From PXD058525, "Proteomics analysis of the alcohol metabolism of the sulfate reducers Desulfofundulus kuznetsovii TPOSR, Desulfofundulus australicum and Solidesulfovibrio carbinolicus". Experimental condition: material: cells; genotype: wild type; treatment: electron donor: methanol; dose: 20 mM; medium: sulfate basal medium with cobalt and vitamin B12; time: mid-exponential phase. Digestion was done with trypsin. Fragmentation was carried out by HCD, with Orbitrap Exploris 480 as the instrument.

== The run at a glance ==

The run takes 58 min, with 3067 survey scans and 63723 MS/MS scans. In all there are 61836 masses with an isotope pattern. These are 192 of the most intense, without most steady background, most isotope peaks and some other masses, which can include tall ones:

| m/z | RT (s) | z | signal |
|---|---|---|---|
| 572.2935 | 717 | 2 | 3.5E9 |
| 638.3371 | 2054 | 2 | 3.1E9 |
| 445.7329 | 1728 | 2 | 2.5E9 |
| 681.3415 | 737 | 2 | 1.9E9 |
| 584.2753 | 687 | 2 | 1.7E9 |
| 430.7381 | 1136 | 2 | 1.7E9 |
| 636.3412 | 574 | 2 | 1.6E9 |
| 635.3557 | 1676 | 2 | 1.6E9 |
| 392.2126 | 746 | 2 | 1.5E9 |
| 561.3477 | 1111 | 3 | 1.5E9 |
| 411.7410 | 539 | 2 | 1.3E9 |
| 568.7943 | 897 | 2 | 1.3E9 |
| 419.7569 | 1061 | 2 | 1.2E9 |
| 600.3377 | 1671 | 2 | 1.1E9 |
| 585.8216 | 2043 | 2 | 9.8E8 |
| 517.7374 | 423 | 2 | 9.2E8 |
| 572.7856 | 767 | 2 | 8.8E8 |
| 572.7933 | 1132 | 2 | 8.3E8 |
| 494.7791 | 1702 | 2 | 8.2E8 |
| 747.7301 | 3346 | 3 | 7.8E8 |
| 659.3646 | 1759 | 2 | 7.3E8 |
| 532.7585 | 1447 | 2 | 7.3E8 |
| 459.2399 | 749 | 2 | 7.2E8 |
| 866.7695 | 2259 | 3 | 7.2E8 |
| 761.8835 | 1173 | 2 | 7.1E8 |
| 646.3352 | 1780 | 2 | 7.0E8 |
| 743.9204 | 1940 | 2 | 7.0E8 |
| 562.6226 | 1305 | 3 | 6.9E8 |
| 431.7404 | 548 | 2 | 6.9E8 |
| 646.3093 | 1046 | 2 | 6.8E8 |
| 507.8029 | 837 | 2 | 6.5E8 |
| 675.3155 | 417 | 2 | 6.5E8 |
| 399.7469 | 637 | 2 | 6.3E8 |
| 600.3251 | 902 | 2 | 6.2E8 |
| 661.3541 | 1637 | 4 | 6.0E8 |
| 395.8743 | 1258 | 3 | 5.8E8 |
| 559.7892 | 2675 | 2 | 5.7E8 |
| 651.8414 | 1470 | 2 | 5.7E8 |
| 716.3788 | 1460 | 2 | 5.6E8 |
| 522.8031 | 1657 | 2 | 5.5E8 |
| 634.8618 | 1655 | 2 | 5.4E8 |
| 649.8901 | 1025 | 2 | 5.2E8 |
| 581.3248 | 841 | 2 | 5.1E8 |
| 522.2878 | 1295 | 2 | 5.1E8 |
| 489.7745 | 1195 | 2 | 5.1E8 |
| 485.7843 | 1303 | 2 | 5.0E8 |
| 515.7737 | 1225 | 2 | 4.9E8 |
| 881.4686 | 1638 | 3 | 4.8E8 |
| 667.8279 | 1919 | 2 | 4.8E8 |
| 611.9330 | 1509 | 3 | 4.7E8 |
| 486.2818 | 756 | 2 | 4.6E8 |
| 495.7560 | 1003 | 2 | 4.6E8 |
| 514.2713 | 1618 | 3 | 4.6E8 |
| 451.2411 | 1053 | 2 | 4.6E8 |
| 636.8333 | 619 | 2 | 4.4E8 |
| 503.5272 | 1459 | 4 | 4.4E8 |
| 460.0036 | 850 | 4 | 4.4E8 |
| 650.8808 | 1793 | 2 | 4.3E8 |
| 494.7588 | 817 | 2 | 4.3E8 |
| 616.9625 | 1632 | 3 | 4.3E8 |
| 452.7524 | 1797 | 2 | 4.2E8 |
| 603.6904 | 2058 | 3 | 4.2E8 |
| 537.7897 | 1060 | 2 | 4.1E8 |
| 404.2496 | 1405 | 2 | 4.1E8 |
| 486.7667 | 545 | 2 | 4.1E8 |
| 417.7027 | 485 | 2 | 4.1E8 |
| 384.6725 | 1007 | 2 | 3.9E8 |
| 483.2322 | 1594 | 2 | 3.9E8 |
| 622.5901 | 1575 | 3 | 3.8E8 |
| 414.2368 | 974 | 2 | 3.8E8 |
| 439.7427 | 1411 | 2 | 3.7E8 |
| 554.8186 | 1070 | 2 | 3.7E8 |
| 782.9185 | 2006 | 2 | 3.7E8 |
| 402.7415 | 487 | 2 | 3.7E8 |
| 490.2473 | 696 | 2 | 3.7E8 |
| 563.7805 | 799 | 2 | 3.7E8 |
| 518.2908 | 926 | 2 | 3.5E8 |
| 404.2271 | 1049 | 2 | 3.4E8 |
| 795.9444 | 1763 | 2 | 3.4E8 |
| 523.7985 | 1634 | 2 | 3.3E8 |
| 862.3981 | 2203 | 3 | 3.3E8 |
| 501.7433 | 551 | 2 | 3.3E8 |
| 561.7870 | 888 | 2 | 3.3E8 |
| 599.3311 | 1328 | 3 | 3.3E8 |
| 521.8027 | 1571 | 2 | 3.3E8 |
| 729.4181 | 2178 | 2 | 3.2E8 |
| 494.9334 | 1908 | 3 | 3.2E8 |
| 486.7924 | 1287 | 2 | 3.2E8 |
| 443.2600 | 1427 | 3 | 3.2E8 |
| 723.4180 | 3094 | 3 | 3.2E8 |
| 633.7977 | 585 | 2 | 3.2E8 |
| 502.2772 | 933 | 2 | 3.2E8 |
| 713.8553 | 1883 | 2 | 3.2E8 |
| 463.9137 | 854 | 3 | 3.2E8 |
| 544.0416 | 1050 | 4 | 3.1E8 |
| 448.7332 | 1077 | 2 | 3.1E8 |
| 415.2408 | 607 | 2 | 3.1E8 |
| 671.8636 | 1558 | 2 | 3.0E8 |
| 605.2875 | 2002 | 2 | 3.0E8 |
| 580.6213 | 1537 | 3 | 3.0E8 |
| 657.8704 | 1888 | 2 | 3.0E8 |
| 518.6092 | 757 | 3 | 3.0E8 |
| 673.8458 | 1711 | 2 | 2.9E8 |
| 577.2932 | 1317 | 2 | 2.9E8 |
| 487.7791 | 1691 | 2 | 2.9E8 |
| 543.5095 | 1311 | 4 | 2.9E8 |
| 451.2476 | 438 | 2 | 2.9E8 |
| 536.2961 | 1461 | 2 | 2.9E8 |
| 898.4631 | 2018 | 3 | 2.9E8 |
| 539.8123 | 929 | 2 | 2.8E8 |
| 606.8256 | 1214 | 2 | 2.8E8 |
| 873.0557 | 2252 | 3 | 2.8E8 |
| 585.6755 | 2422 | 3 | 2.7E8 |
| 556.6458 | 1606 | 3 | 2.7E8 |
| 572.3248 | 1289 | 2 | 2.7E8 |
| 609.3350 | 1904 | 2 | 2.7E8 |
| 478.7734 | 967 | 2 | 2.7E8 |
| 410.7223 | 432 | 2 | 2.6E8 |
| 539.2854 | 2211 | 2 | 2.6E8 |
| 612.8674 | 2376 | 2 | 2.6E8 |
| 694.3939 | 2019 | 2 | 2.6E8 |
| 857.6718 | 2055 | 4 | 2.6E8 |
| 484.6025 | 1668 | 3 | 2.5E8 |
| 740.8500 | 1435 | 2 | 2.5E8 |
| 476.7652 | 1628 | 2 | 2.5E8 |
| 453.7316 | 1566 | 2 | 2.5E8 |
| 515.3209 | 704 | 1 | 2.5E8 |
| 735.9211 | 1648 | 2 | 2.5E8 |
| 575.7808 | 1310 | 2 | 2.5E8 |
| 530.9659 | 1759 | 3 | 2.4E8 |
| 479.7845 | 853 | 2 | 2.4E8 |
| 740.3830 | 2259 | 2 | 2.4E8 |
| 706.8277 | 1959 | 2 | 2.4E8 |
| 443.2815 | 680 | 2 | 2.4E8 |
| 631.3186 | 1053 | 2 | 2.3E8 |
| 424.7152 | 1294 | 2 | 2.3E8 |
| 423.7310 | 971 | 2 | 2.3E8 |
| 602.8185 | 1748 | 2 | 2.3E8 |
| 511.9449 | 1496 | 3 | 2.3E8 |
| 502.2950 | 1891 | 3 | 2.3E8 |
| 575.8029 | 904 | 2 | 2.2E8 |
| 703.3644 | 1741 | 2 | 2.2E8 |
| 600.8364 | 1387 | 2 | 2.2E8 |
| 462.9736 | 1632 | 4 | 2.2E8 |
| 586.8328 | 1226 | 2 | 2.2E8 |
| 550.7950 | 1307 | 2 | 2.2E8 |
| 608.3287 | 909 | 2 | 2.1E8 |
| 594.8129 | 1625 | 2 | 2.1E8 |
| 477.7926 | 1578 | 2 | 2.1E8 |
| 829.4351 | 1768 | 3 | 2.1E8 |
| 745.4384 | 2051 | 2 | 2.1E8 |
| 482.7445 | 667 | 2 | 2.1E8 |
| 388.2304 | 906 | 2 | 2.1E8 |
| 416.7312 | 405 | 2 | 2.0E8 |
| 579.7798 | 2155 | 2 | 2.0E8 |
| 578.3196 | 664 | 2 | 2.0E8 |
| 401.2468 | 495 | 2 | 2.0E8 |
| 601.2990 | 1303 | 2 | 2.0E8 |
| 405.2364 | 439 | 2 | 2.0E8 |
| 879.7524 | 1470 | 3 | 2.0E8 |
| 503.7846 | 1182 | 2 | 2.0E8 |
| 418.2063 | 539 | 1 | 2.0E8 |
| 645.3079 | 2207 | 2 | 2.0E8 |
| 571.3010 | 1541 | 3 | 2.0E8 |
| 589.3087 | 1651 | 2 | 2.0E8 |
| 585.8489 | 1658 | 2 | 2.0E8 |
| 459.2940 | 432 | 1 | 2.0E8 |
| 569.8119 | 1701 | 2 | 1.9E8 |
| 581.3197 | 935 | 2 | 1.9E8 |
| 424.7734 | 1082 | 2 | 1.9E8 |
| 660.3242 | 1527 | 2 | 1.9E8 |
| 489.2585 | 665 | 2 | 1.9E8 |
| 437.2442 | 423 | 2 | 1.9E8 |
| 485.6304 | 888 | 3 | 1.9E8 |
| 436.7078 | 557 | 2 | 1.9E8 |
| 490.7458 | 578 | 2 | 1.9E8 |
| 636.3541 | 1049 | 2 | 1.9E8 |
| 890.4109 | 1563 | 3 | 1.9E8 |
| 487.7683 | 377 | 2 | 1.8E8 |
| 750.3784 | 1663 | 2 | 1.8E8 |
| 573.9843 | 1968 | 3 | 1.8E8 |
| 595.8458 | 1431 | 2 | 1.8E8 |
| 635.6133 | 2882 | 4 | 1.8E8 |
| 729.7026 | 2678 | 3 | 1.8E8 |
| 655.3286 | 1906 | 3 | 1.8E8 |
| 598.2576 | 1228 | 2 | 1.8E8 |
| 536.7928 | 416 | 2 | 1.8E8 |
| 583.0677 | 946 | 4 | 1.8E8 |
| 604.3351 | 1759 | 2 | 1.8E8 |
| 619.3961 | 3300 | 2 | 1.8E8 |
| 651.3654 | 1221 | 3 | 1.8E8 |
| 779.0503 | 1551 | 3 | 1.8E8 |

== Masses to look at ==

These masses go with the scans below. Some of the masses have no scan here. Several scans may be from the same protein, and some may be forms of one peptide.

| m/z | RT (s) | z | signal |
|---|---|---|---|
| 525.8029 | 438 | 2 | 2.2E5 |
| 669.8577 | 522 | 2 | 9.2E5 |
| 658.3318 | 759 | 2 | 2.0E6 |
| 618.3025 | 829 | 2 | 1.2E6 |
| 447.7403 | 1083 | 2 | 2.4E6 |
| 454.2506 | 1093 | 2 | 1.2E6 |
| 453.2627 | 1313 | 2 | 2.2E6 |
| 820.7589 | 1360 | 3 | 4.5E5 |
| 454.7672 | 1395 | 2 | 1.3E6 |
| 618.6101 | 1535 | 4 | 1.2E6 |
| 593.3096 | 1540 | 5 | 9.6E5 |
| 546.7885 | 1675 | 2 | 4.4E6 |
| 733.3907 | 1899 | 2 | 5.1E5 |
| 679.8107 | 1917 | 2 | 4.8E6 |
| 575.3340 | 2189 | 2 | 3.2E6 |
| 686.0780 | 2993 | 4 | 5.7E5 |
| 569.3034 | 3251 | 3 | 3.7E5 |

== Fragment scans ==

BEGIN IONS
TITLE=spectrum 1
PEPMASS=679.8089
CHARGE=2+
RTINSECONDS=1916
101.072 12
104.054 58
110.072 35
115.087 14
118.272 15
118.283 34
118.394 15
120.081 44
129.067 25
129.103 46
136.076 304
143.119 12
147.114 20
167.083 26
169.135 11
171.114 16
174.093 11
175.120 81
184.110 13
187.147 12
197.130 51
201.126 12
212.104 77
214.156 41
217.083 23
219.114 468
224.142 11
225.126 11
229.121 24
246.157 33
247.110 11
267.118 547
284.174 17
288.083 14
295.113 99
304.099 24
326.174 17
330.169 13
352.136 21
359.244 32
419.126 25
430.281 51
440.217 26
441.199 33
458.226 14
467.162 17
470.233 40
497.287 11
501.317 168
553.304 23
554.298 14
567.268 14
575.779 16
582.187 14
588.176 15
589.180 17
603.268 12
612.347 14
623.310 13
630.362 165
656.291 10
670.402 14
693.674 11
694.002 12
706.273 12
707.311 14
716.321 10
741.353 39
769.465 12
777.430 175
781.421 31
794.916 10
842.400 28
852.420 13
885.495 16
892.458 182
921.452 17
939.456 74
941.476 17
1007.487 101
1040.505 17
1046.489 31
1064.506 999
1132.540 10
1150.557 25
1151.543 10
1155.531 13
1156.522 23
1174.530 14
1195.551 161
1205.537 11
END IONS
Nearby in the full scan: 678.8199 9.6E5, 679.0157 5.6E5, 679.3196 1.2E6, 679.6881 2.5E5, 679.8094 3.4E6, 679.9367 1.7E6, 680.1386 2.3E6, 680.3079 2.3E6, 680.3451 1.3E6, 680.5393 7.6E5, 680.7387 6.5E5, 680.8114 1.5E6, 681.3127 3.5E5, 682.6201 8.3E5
Potential peptides:
1) YMGDDFEAALAR, probability 0.99
Assigned peaks:
104.054 imm. M
120.081 imm. F
136.076 imm. Y
175.120 y1
246.157 y2
267.118 a2
288.083 int GDD
295.113 b2
304.099 int MGD
352.136 b3
359.244 y3
419.126 int MGDD
430.281 y4
467.162 b4
501.317 y5
582.187 b5
612.347 y6-H2O
630.362 y6
777.430 y7
892.458 y8
1007.487 y9
1046.489 y10-H2O
1064.506 y10
1195.551 y11

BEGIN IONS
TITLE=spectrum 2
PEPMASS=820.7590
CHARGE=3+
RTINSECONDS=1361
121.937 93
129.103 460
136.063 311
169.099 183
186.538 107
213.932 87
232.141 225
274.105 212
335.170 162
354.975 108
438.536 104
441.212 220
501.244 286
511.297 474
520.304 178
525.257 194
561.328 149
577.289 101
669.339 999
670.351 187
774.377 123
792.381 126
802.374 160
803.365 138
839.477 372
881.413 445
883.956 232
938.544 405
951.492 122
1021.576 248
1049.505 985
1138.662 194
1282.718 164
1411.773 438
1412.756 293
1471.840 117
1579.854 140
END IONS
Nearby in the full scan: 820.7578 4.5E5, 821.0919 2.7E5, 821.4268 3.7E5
Potential peptides:
1) SGLSRPAAVVTVSGEPAPDPAPGDGR, probability 0.90
Assigned peaks:
169.099 int PA
232.141 y2
274.105 int SGE
335.170 y7²⁺
441.212 y9²⁺
501.244 y5
511.297 b11-H2O²⁺
520.304 b11²⁺
525.257 y11²⁺
561.328 b12-NH3²⁺
669.339 y7
839.477 b9
881.413 y9
938.544 b10
1021.576 b11-H2O
1049.505 y11
1138.662 b12
1282.718 b14
1411.773 b15
1579.854 b17

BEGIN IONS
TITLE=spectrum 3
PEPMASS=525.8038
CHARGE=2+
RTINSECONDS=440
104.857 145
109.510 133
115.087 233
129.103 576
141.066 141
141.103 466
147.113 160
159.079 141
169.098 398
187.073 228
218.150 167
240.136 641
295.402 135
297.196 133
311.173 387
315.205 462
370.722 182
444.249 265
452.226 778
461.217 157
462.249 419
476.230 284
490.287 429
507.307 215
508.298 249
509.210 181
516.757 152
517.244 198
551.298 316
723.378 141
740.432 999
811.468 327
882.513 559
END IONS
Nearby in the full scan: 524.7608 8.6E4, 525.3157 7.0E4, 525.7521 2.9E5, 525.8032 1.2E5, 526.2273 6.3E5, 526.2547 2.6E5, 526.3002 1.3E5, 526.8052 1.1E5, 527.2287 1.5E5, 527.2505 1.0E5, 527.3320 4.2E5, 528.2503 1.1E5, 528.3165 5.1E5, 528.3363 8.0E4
Potential peptides:
1) APAAKPAEPAK, probability 0.99
Assigned peaks:
129.103 y1-H2O
141.103 a2
147.113 y1
169.098 b2
218.150 y2
240.136 b3
297.196 y3-H2O
311.173 b4
315.205 y3
370.722 y7²⁺
444.249 y4
490.287 y10²⁺
740.432 y7
811.468 y8
882.513 y9

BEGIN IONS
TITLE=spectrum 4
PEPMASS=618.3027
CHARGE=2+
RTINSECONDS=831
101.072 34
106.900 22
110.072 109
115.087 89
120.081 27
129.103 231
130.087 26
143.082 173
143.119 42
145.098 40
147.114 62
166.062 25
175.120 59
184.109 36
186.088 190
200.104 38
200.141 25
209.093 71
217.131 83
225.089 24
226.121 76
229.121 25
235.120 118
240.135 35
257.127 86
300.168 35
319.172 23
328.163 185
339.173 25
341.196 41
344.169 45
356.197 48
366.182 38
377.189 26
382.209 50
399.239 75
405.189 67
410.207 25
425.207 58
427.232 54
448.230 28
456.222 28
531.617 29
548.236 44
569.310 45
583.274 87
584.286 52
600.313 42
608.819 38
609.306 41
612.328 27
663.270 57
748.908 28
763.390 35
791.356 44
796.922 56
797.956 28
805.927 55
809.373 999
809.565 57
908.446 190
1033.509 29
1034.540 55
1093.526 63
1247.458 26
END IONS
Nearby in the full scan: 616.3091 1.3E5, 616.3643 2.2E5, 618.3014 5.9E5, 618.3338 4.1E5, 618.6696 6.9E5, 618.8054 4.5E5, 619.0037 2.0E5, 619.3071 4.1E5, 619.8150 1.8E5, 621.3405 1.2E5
Potential peptides:
1) AAGQVPESAYDK, probability 0.99
Assigned peaks:
101.072 imm. Q
115.087 a2
129.103 y1-H2O
130.087 y1-NH3
143.082 b2
147.114 y1
186.088 int GQ
200.104 b3
257.127 int AGQ
300.168 a4
328.163 b4
356.197 int AGQV
382.209 int GQVP
399.239 a5
405.189 y7²⁺
410.207 b5-NH3
425.207 y3
427.232 b5
548.236 int PESAY
583.274 y5
609.306 prec-H2O²⁺
663.270 int PESAYD
791.356 y7-H2O
809.373 y7
908.446 y8
1093.526 y10

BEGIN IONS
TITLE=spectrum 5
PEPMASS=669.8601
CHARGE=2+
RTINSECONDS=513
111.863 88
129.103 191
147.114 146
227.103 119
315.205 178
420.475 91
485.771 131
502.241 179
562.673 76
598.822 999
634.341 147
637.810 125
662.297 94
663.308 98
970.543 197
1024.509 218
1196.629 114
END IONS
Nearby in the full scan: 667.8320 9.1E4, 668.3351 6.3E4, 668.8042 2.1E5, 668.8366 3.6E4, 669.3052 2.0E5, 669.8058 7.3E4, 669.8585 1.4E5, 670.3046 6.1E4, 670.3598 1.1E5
Potential peptides:
1) AAPEPTRAETPAK, probability 0.90
Assigned peaks:
129.103 y1-H2O
147.114 y1
227.103 int PE
315.205 y3
485.771 y9²⁺
598.822 y11²⁺
634.341 y12²⁺
970.543 y9
1024.509 b10
1196.629 y11

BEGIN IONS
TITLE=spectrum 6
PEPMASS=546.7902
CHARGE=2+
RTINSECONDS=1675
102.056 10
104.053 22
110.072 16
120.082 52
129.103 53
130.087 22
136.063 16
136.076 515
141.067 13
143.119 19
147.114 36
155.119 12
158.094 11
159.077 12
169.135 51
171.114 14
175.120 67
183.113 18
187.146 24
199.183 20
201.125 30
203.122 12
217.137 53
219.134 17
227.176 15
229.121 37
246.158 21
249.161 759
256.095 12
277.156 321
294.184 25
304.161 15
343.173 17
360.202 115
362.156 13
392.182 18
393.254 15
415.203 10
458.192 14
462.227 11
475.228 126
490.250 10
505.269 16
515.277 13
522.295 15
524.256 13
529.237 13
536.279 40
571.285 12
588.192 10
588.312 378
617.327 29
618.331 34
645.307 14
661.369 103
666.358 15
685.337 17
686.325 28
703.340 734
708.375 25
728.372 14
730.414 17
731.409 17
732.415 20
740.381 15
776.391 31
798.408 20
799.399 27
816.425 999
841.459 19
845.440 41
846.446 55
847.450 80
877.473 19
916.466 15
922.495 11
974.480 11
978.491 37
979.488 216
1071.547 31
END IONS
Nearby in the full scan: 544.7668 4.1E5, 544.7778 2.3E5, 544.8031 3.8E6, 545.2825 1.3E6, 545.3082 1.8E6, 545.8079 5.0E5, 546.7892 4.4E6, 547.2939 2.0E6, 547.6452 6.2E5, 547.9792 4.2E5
Potential peptides:
1) LYIDLDNAR, probability 0.99
Assigned peaks:
136.076 imm. Y
158.094 y1-NH3
175.120 y1
201.125 int ID-CO
229.121 int ID
246.158 y2
249.161 a2
277.156 b2
343.173 y3-NH3
360.202 y3
392.182 int YID
458.192 int DLDN
475.228 y4
490.250 y8²⁺
505.269 b4
571.285 y5-NH3
588.312 y5
685.337 y6-H2O
703.340 y6
798.408 y7-H2O
799.399 y7-NH3
816.425 y7
979.488 y8

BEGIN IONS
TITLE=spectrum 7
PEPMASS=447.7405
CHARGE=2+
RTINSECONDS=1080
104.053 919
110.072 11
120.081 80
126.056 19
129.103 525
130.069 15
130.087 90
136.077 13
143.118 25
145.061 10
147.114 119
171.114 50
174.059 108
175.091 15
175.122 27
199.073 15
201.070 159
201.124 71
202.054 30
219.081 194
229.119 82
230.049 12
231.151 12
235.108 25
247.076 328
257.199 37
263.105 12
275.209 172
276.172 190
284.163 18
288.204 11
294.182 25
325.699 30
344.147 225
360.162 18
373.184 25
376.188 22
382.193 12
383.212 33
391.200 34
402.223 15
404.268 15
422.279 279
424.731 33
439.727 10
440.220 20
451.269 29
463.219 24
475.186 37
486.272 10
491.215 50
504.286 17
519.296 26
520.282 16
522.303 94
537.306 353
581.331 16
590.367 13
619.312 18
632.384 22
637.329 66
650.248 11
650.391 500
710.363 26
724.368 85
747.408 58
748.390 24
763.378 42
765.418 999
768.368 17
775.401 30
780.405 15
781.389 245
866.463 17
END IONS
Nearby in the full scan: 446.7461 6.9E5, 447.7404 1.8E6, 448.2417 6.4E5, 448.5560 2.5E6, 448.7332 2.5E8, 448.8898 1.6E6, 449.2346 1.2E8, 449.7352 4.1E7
Potential peptides:
1) LGSDAYLR, probability 0.90
Assigned peaks:
136.077 imm. Y
143.118 a2
171.114 b2
175.122 y1
288.204 y2
382.193 y7-H2O²⁺
391.200 y7²⁺
451.269 y3
522.303 y4
637.329 y5
724.368 y6
763.378 y7-H2O
781.389 y7
Looks chimeric with: MDIDFKK/2 at m/z 448.73, with y1 147.114, b2 247.076, y2 275.209, b3 360.162, y3 422.279, b4 475.186, y4 537.306, y5 650.391, y6 765.418

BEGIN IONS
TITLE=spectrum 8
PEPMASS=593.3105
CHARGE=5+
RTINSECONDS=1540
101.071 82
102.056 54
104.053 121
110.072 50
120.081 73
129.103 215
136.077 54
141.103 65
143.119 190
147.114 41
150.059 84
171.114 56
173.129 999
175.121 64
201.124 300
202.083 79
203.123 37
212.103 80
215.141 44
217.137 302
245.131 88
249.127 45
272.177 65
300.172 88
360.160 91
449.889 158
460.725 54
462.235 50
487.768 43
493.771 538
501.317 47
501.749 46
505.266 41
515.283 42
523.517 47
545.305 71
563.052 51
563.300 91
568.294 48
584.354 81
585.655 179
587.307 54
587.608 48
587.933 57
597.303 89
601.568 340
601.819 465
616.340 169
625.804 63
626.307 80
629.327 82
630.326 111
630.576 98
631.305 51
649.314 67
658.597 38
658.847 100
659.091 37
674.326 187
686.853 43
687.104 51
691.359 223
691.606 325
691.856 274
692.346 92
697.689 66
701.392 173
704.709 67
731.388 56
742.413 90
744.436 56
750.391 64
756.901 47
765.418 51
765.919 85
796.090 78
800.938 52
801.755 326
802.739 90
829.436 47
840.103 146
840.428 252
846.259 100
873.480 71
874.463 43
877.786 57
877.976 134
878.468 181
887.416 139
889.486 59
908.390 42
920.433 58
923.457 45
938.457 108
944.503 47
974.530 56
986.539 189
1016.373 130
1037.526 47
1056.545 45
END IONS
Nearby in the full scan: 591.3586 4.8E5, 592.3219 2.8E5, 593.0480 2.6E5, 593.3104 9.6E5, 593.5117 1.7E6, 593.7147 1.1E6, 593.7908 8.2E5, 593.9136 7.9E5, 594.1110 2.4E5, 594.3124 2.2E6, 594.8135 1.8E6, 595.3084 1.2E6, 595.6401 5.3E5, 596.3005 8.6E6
Potential peptides:
1) TVMIDPGHGGKDPGAQGLSGLTEKDVNLR, probability 0.99
Assigned peaks:
101.071 imm. Q
102.056 imm. E
104.053 imm. M
110.072 imm. H
173.129 a2
175.121 y1
201.124 b2
360.160 int MID
487.768 y8²⁺
501.317 y4
585.655 y17³⁺
616.340 y5
701.392 y13²⁺
704.709 y21³⁺
744.436 y6
750.391 y22³⁺
756.901 y14-NH3²⁺
765.418 y14²⁺
765.919 y14²⁺ M+1
800.938 y15²⁺
801.755 y24³⁺
840.103 y25³⁺
873.480 y7
877.786 y26³⁺
877.976 y17²⁺
938.457 b20²⁺
974.530 y8
1056.545 y21²⁺
Looks chimeric with: SNPFINPGDVK/2 at m/z 594.31, with y1 147.114, b2 202.083, y5 515.283, y6 629.327, y7 742.413, y8 889.486, y9 986.539

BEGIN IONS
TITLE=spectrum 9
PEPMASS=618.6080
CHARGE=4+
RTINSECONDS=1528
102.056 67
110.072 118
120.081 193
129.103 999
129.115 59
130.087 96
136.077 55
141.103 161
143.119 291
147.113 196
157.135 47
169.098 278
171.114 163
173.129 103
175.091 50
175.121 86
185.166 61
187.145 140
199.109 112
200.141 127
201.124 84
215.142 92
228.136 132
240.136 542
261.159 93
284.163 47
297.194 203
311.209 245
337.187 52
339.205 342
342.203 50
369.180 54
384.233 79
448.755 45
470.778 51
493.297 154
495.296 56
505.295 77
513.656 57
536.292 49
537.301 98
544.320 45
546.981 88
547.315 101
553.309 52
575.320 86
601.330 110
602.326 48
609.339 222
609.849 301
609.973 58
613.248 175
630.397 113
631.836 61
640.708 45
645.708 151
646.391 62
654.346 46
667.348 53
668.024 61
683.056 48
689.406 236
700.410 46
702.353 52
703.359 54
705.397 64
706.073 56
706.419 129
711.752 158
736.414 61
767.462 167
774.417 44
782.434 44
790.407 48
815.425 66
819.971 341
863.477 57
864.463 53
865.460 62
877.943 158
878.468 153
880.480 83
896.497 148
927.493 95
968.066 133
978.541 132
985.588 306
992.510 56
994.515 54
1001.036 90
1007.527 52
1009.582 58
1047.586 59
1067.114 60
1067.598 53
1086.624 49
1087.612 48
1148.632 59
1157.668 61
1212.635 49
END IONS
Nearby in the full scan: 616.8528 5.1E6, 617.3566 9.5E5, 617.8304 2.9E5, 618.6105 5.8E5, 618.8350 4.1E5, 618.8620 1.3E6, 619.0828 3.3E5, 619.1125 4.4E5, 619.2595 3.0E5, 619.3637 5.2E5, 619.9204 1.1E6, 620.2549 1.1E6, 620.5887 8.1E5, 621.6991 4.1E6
Potential peptides:
1) PAAVPTPAKPAAELATPAKPAFLNK, probability 0.99
Assigned peaks:
102.056 imm. E
120.081 imm. F
129.103 y1-H2O
130.087 y1-NH3
141.103 a2
147.113 y1
169.098 b2
240.136 b3
261.159 y2
297.194 int PAK
311.209 a4
339.205 b4
369.180 int PAAE
493.297 y9²⁺
495.296 int PTPAK
537.301 b6
546.981 y16³⁺
547.315 y16³⁺ M+1
575.320 y5-NH3
601.330 b13²⁺
645.708 y19³⁺
689.406 y6
700.410 y13²⁺
705.397 b8
711.752 y21³⁺
819.971 y16²⁺
968.066 y19²⁺
985.588 y9
1009.582 y20-H2O²⁺
1067.114 y21²⁺
1086.624 y10
1157.668 y11

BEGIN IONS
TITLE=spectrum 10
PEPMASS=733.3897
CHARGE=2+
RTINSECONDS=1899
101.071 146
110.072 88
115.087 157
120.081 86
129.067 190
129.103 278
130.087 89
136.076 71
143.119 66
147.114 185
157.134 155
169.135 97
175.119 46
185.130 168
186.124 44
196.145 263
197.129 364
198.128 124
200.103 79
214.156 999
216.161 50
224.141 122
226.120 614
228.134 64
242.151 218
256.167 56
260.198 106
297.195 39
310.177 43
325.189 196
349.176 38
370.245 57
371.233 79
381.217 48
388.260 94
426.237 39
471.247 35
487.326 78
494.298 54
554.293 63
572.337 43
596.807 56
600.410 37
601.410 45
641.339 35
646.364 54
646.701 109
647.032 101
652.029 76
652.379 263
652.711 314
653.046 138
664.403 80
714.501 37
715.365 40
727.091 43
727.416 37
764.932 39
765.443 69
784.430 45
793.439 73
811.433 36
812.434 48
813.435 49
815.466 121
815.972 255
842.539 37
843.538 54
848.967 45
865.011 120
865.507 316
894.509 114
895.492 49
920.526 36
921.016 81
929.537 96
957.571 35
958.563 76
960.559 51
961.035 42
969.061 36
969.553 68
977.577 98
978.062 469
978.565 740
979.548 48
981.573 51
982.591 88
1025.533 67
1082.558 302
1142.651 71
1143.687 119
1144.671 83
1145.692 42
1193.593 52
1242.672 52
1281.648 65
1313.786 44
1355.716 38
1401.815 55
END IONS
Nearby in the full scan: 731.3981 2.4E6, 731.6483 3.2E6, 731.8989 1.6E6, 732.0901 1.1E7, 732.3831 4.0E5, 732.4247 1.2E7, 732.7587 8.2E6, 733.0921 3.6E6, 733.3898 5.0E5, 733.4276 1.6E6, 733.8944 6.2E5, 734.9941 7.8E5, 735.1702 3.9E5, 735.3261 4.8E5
Potential peptides:
1) ALAQGMTEGILAYK, probability 0.90
Assigned peaks:
101.071 imm. Q
129.103 y1-H2O
130.087 y1-NH3
136.076 imm. Y
147.114 y1
157.134 a2
185.130 b2
256.167 b3
310.177 y2
381.217 y3
494.298 y4
596.807 y11-H2O²⁺
641.339 y12²⁺
664.403 y6
793.439 y7
894.509 y8
1025.533 y9
1082.558 y10
1193.593 y11-NH3
1281.648 y12
Looks chimeric with: QIPQVTGASGLGKDELLVQIK/3 at m/z 732.09, with b2 242.151, y2 260.198, y3 388.260, y4 487.326, y5 600.410, y7 842.539, y8 957.571

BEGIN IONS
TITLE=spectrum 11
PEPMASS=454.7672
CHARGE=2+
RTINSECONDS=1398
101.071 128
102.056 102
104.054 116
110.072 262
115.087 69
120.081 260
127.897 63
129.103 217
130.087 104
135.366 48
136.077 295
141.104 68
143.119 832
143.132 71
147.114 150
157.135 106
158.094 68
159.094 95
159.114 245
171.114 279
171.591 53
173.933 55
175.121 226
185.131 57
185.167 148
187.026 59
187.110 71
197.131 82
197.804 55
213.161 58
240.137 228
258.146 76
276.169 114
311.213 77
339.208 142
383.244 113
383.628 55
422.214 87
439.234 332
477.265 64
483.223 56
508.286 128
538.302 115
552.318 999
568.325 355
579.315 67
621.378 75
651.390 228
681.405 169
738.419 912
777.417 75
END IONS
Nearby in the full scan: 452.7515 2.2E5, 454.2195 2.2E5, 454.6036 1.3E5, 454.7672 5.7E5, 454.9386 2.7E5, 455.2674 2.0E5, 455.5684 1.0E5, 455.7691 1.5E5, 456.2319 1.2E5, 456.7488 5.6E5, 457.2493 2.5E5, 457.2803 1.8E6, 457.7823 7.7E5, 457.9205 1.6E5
Potential peptides:
1) GLSVIYTR, probability 0.99
Assigned peaks:
136.077 imm. Y
143.119 a2
158.094 y1-NH3
159.114 int SV-CO
171.114 b2
175.121 y1
185.167 int VI-CO
187.110 int SV
213.161 int VI
240.137 b3-H2O
258.146 b3
276.169 y2
339.208 b4-H2O
439.234 y3
552.318 y4
651.390 y5
738.419 y6

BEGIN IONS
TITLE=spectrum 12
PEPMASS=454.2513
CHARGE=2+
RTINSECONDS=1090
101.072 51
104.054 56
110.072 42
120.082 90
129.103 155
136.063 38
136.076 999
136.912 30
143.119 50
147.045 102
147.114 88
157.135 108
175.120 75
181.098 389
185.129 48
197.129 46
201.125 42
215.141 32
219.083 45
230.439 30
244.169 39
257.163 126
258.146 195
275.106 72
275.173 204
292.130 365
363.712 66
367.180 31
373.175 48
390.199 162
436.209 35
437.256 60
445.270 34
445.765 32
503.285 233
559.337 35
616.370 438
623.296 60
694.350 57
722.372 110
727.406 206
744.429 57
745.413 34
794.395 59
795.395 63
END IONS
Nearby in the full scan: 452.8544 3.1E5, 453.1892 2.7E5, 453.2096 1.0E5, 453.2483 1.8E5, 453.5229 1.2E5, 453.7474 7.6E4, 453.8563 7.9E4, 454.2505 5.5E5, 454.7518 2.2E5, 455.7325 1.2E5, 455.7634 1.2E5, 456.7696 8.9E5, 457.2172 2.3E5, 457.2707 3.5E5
Potential peptides:
1) YQILDQK, probability 0.99
Assigned peaks:
101.072 imm. Q
129.103 y1-H2O
136.076 imm. Y
147.114 y1
257.163 y2-H2O
258.146 y2-NH3
275.106 b2-NH3
275.173 y2
292.130 b2
363.712 y6-H2O²⁺
373.175 y3-NH3
390.199 y3
503.285 y4
616.370 y5
727.406 y6-NH3
744.429 y6

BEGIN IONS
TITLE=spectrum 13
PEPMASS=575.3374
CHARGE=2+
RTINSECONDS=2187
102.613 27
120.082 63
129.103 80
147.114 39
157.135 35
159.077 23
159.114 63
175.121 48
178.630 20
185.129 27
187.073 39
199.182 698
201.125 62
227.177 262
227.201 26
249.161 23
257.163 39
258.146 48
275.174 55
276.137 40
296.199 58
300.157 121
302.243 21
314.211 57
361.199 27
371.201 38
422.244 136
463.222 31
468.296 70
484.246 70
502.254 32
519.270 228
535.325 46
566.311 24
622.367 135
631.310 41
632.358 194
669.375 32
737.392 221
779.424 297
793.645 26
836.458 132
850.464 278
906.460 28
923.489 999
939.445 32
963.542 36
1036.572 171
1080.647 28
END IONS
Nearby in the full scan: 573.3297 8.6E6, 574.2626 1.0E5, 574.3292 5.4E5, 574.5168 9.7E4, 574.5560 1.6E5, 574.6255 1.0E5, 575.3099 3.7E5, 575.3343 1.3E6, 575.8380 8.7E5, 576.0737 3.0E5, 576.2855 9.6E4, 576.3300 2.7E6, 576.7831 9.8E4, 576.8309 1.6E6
Potential peptides:
1) ILSVDSLFQK, probability 0.90
Assigned peaks:
120.082 imm. F
129.103 y1-H2O
147.114 y1
199.182 a2
201.125 int LS
227.177 b2
257.163 y2-H2O
258.146 y2-NH3
275.174 y2
276.137 int FQ
296.199 b3-H2O
314.211 b3
422.244 y3
463.222 int DSLF
535.325 y4
622.367 y5
737.392 y6
836.458 y7
906.460 y8-NH3
923.489 y8
1036.572 y9
Looks chimeric with: ADIAFIGTWR/2 at m/z 575.31, with y1 175.121, b2 187.073, b3 300.157, y2 361.199, y4 519.270, y5 632.358, y6 779.424, y7 850.464, y8 963.542

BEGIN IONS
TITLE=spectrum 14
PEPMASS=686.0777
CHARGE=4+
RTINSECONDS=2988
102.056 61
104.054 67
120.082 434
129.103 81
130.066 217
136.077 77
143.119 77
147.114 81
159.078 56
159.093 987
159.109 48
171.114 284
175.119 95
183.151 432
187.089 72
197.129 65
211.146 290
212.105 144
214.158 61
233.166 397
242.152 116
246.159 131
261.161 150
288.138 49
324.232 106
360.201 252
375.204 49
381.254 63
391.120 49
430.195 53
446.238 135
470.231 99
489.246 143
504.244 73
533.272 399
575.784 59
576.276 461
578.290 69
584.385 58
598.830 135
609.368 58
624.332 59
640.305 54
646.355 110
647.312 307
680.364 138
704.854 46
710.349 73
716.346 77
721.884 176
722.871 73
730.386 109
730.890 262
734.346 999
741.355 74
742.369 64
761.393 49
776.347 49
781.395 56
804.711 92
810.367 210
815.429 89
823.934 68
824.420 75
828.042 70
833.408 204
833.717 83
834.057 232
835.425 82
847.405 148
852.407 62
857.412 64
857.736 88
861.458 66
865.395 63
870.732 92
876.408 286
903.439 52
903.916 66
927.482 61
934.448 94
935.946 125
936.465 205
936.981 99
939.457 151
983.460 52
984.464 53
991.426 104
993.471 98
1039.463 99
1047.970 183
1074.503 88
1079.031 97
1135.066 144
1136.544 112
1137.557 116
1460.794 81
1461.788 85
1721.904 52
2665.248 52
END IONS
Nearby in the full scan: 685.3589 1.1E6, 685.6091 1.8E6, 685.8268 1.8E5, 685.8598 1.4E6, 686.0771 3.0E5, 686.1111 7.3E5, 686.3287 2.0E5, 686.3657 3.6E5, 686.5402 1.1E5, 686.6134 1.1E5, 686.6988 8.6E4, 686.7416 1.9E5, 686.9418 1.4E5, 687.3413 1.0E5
Potential peptides: no confident match
Some peaks fit a peptide that may have been co-isolated: FLPILGIDPARFDYTWVSASEGQR/4 at m/z 685.36, with y1 175.119, b2 261.161, y3 360.201, y5 576.276, y6 647.312, y7 734.346, y8 833.408

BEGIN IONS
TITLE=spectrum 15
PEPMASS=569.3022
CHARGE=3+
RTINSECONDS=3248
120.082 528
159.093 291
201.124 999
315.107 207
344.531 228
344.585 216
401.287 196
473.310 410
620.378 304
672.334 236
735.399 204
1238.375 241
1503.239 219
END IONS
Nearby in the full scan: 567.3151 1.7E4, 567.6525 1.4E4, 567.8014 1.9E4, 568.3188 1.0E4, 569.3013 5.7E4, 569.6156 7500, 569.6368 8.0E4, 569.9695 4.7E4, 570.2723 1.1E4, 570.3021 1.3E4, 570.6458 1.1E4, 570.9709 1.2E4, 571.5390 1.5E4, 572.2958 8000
Potential peptides:
1) DLWKELDADFAALAK, probability 0.90
Assigned peaks:
120.082 imm. F
159.093 imm. W
201.124 a2
473.310 y5
620.378 y6
672.334 b5
735.399 y7

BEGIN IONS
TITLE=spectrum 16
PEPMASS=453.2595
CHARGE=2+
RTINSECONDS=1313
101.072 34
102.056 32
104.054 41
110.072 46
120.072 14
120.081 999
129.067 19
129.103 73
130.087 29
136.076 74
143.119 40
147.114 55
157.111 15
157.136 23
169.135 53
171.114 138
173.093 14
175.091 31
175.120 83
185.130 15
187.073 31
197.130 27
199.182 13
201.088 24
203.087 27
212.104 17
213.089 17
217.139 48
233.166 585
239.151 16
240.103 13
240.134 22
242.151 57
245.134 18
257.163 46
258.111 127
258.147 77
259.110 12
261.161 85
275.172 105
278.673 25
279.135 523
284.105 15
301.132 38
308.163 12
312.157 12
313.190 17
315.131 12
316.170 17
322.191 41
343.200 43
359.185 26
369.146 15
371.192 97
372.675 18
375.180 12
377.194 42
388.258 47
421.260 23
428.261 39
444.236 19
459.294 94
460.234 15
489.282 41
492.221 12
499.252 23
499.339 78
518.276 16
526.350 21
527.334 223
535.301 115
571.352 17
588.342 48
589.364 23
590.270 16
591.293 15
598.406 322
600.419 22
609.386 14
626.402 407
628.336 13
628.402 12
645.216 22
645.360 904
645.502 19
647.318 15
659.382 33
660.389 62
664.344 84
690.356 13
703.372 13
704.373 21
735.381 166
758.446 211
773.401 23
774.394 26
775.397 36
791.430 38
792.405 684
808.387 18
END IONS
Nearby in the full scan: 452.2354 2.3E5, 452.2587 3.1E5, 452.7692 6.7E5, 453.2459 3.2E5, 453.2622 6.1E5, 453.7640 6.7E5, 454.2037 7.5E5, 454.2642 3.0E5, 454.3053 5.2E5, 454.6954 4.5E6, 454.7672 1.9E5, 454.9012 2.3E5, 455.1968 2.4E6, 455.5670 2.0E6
Potential peptides:
1) FLGEALQK, probability 0.99
Assigned peaks:
101.072 imm. Q
102.056 imm. E
120.081 imm. F
129.103 y1-H2O
130.087 y1-NH3
147.114 y1
233.166 a2
257.163 y2-H2O
258.111 int GEA
258.147 y2-NH3
261.161 b2
275.172 y2
313.190 int ALQ
388.258 y3
459.294 y4
588.342 y5
628.336 y6-NH3
645.360 y6
758.446 y7
Looks chimeric with: IGAENVFR/2 at m/z 453.25, with b2 171.114, y1 175.120, b3 242.151, y2 322.191, b4 371.192, y3 421.260, y4 535.301, y5 664.344, y6 735.381, y7 792.405

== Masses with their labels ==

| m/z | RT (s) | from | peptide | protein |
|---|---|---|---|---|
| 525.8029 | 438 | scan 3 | APAAKPAEPAK | N-acetylmuramoyl-L-alanine amidase (A0A4P6HXJ6) |
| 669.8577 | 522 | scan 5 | AAPEPTRAETPAK | N-acetylmuramoyl-L-alanine amidase (A0A4P6HXJ6) |
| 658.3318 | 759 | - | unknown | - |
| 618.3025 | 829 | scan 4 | AAGQVPESAYDK | N-acetylmuramoyl-L-alanine amidase (A0A4P6HXJ6) |
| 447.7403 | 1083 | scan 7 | LGSDAYLR | N-acetylmuramoyl-L-alanine amidase (A0A4P6HXJ6) |
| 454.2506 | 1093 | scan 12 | YQILDQK | N-acetylmuramoyl-L-alanine amidase (A0A4P6HXJ6) |
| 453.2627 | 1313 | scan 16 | FLGEALQK | N-acetylmuramoyl-L-alanine amidase (A0A4P6HXJ6) |
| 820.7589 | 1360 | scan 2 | SGLSRPAAVVTVSGEPAPDPAPGDGR | Chemotaxis protein CheW (A0A4P6HL87) |
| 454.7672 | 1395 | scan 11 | GLSVIYTR | N-acetylmuramoyl-L-alanine amidase (A0A4P6HXJ6) |
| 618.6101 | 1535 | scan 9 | PAAVPTPAKPAAELATPAKPAFLNK | N-acetylmuramoyl-L-alanine amidase (A0A4P6HXJ6) |
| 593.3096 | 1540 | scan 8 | TVMIDPGHGGKDPGAQGLSGLTEKDVNLR | N-acetylmuramoyl-L-alanine amidase (A0A4P6HXJ6) |
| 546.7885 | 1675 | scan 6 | LYIDLDNAR | N-acetylmuramoyl-L-alanine amidase (A0A4P6HXJ6) |
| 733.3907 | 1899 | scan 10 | ALAQGMTEGILAYK | N-acetylmuramoyl-L-alanine amidase (A0A4P6HXJ6) |
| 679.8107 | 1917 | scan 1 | YMGDDFEAALAR | Chemotaxis protein CheW (A0A4P6HL87) |
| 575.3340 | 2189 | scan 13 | ILSVDSLFQK | Chemotaxis protein CheW (A0A4P6HL87) |
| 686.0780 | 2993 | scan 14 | unknown | - |
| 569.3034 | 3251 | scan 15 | DLWKELDADFAALAK | N-acetylmuramoyl-L-alanine amidase (A0A4P6HXJ6) |

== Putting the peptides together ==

- Scans 1, 2 and 13: 3 peptides of Chemotaxis protein CheW (C3Y92_05200, A0A4P6HL87, Solidesulfovibrio carbinolicus). These scans cover residues 34-71 and 218-227 of its 231 residues.
- Scans 3, 4, 5, 6, 7, 8, 9, 10, 11, 12, 15 and 16: 12 peptides of N-acetylmuramoyl-L-alanine amidase (C3Y92_01470, A0A4P6HXJ6, Solidesulfovibrio carbinolicus). These scans cover residues 43-54, 73-87, 190-200, 209-233, 257-263, 273-281, 344-356, 414-442, 446-453, 455-462 and 606-627 of its 636 residues.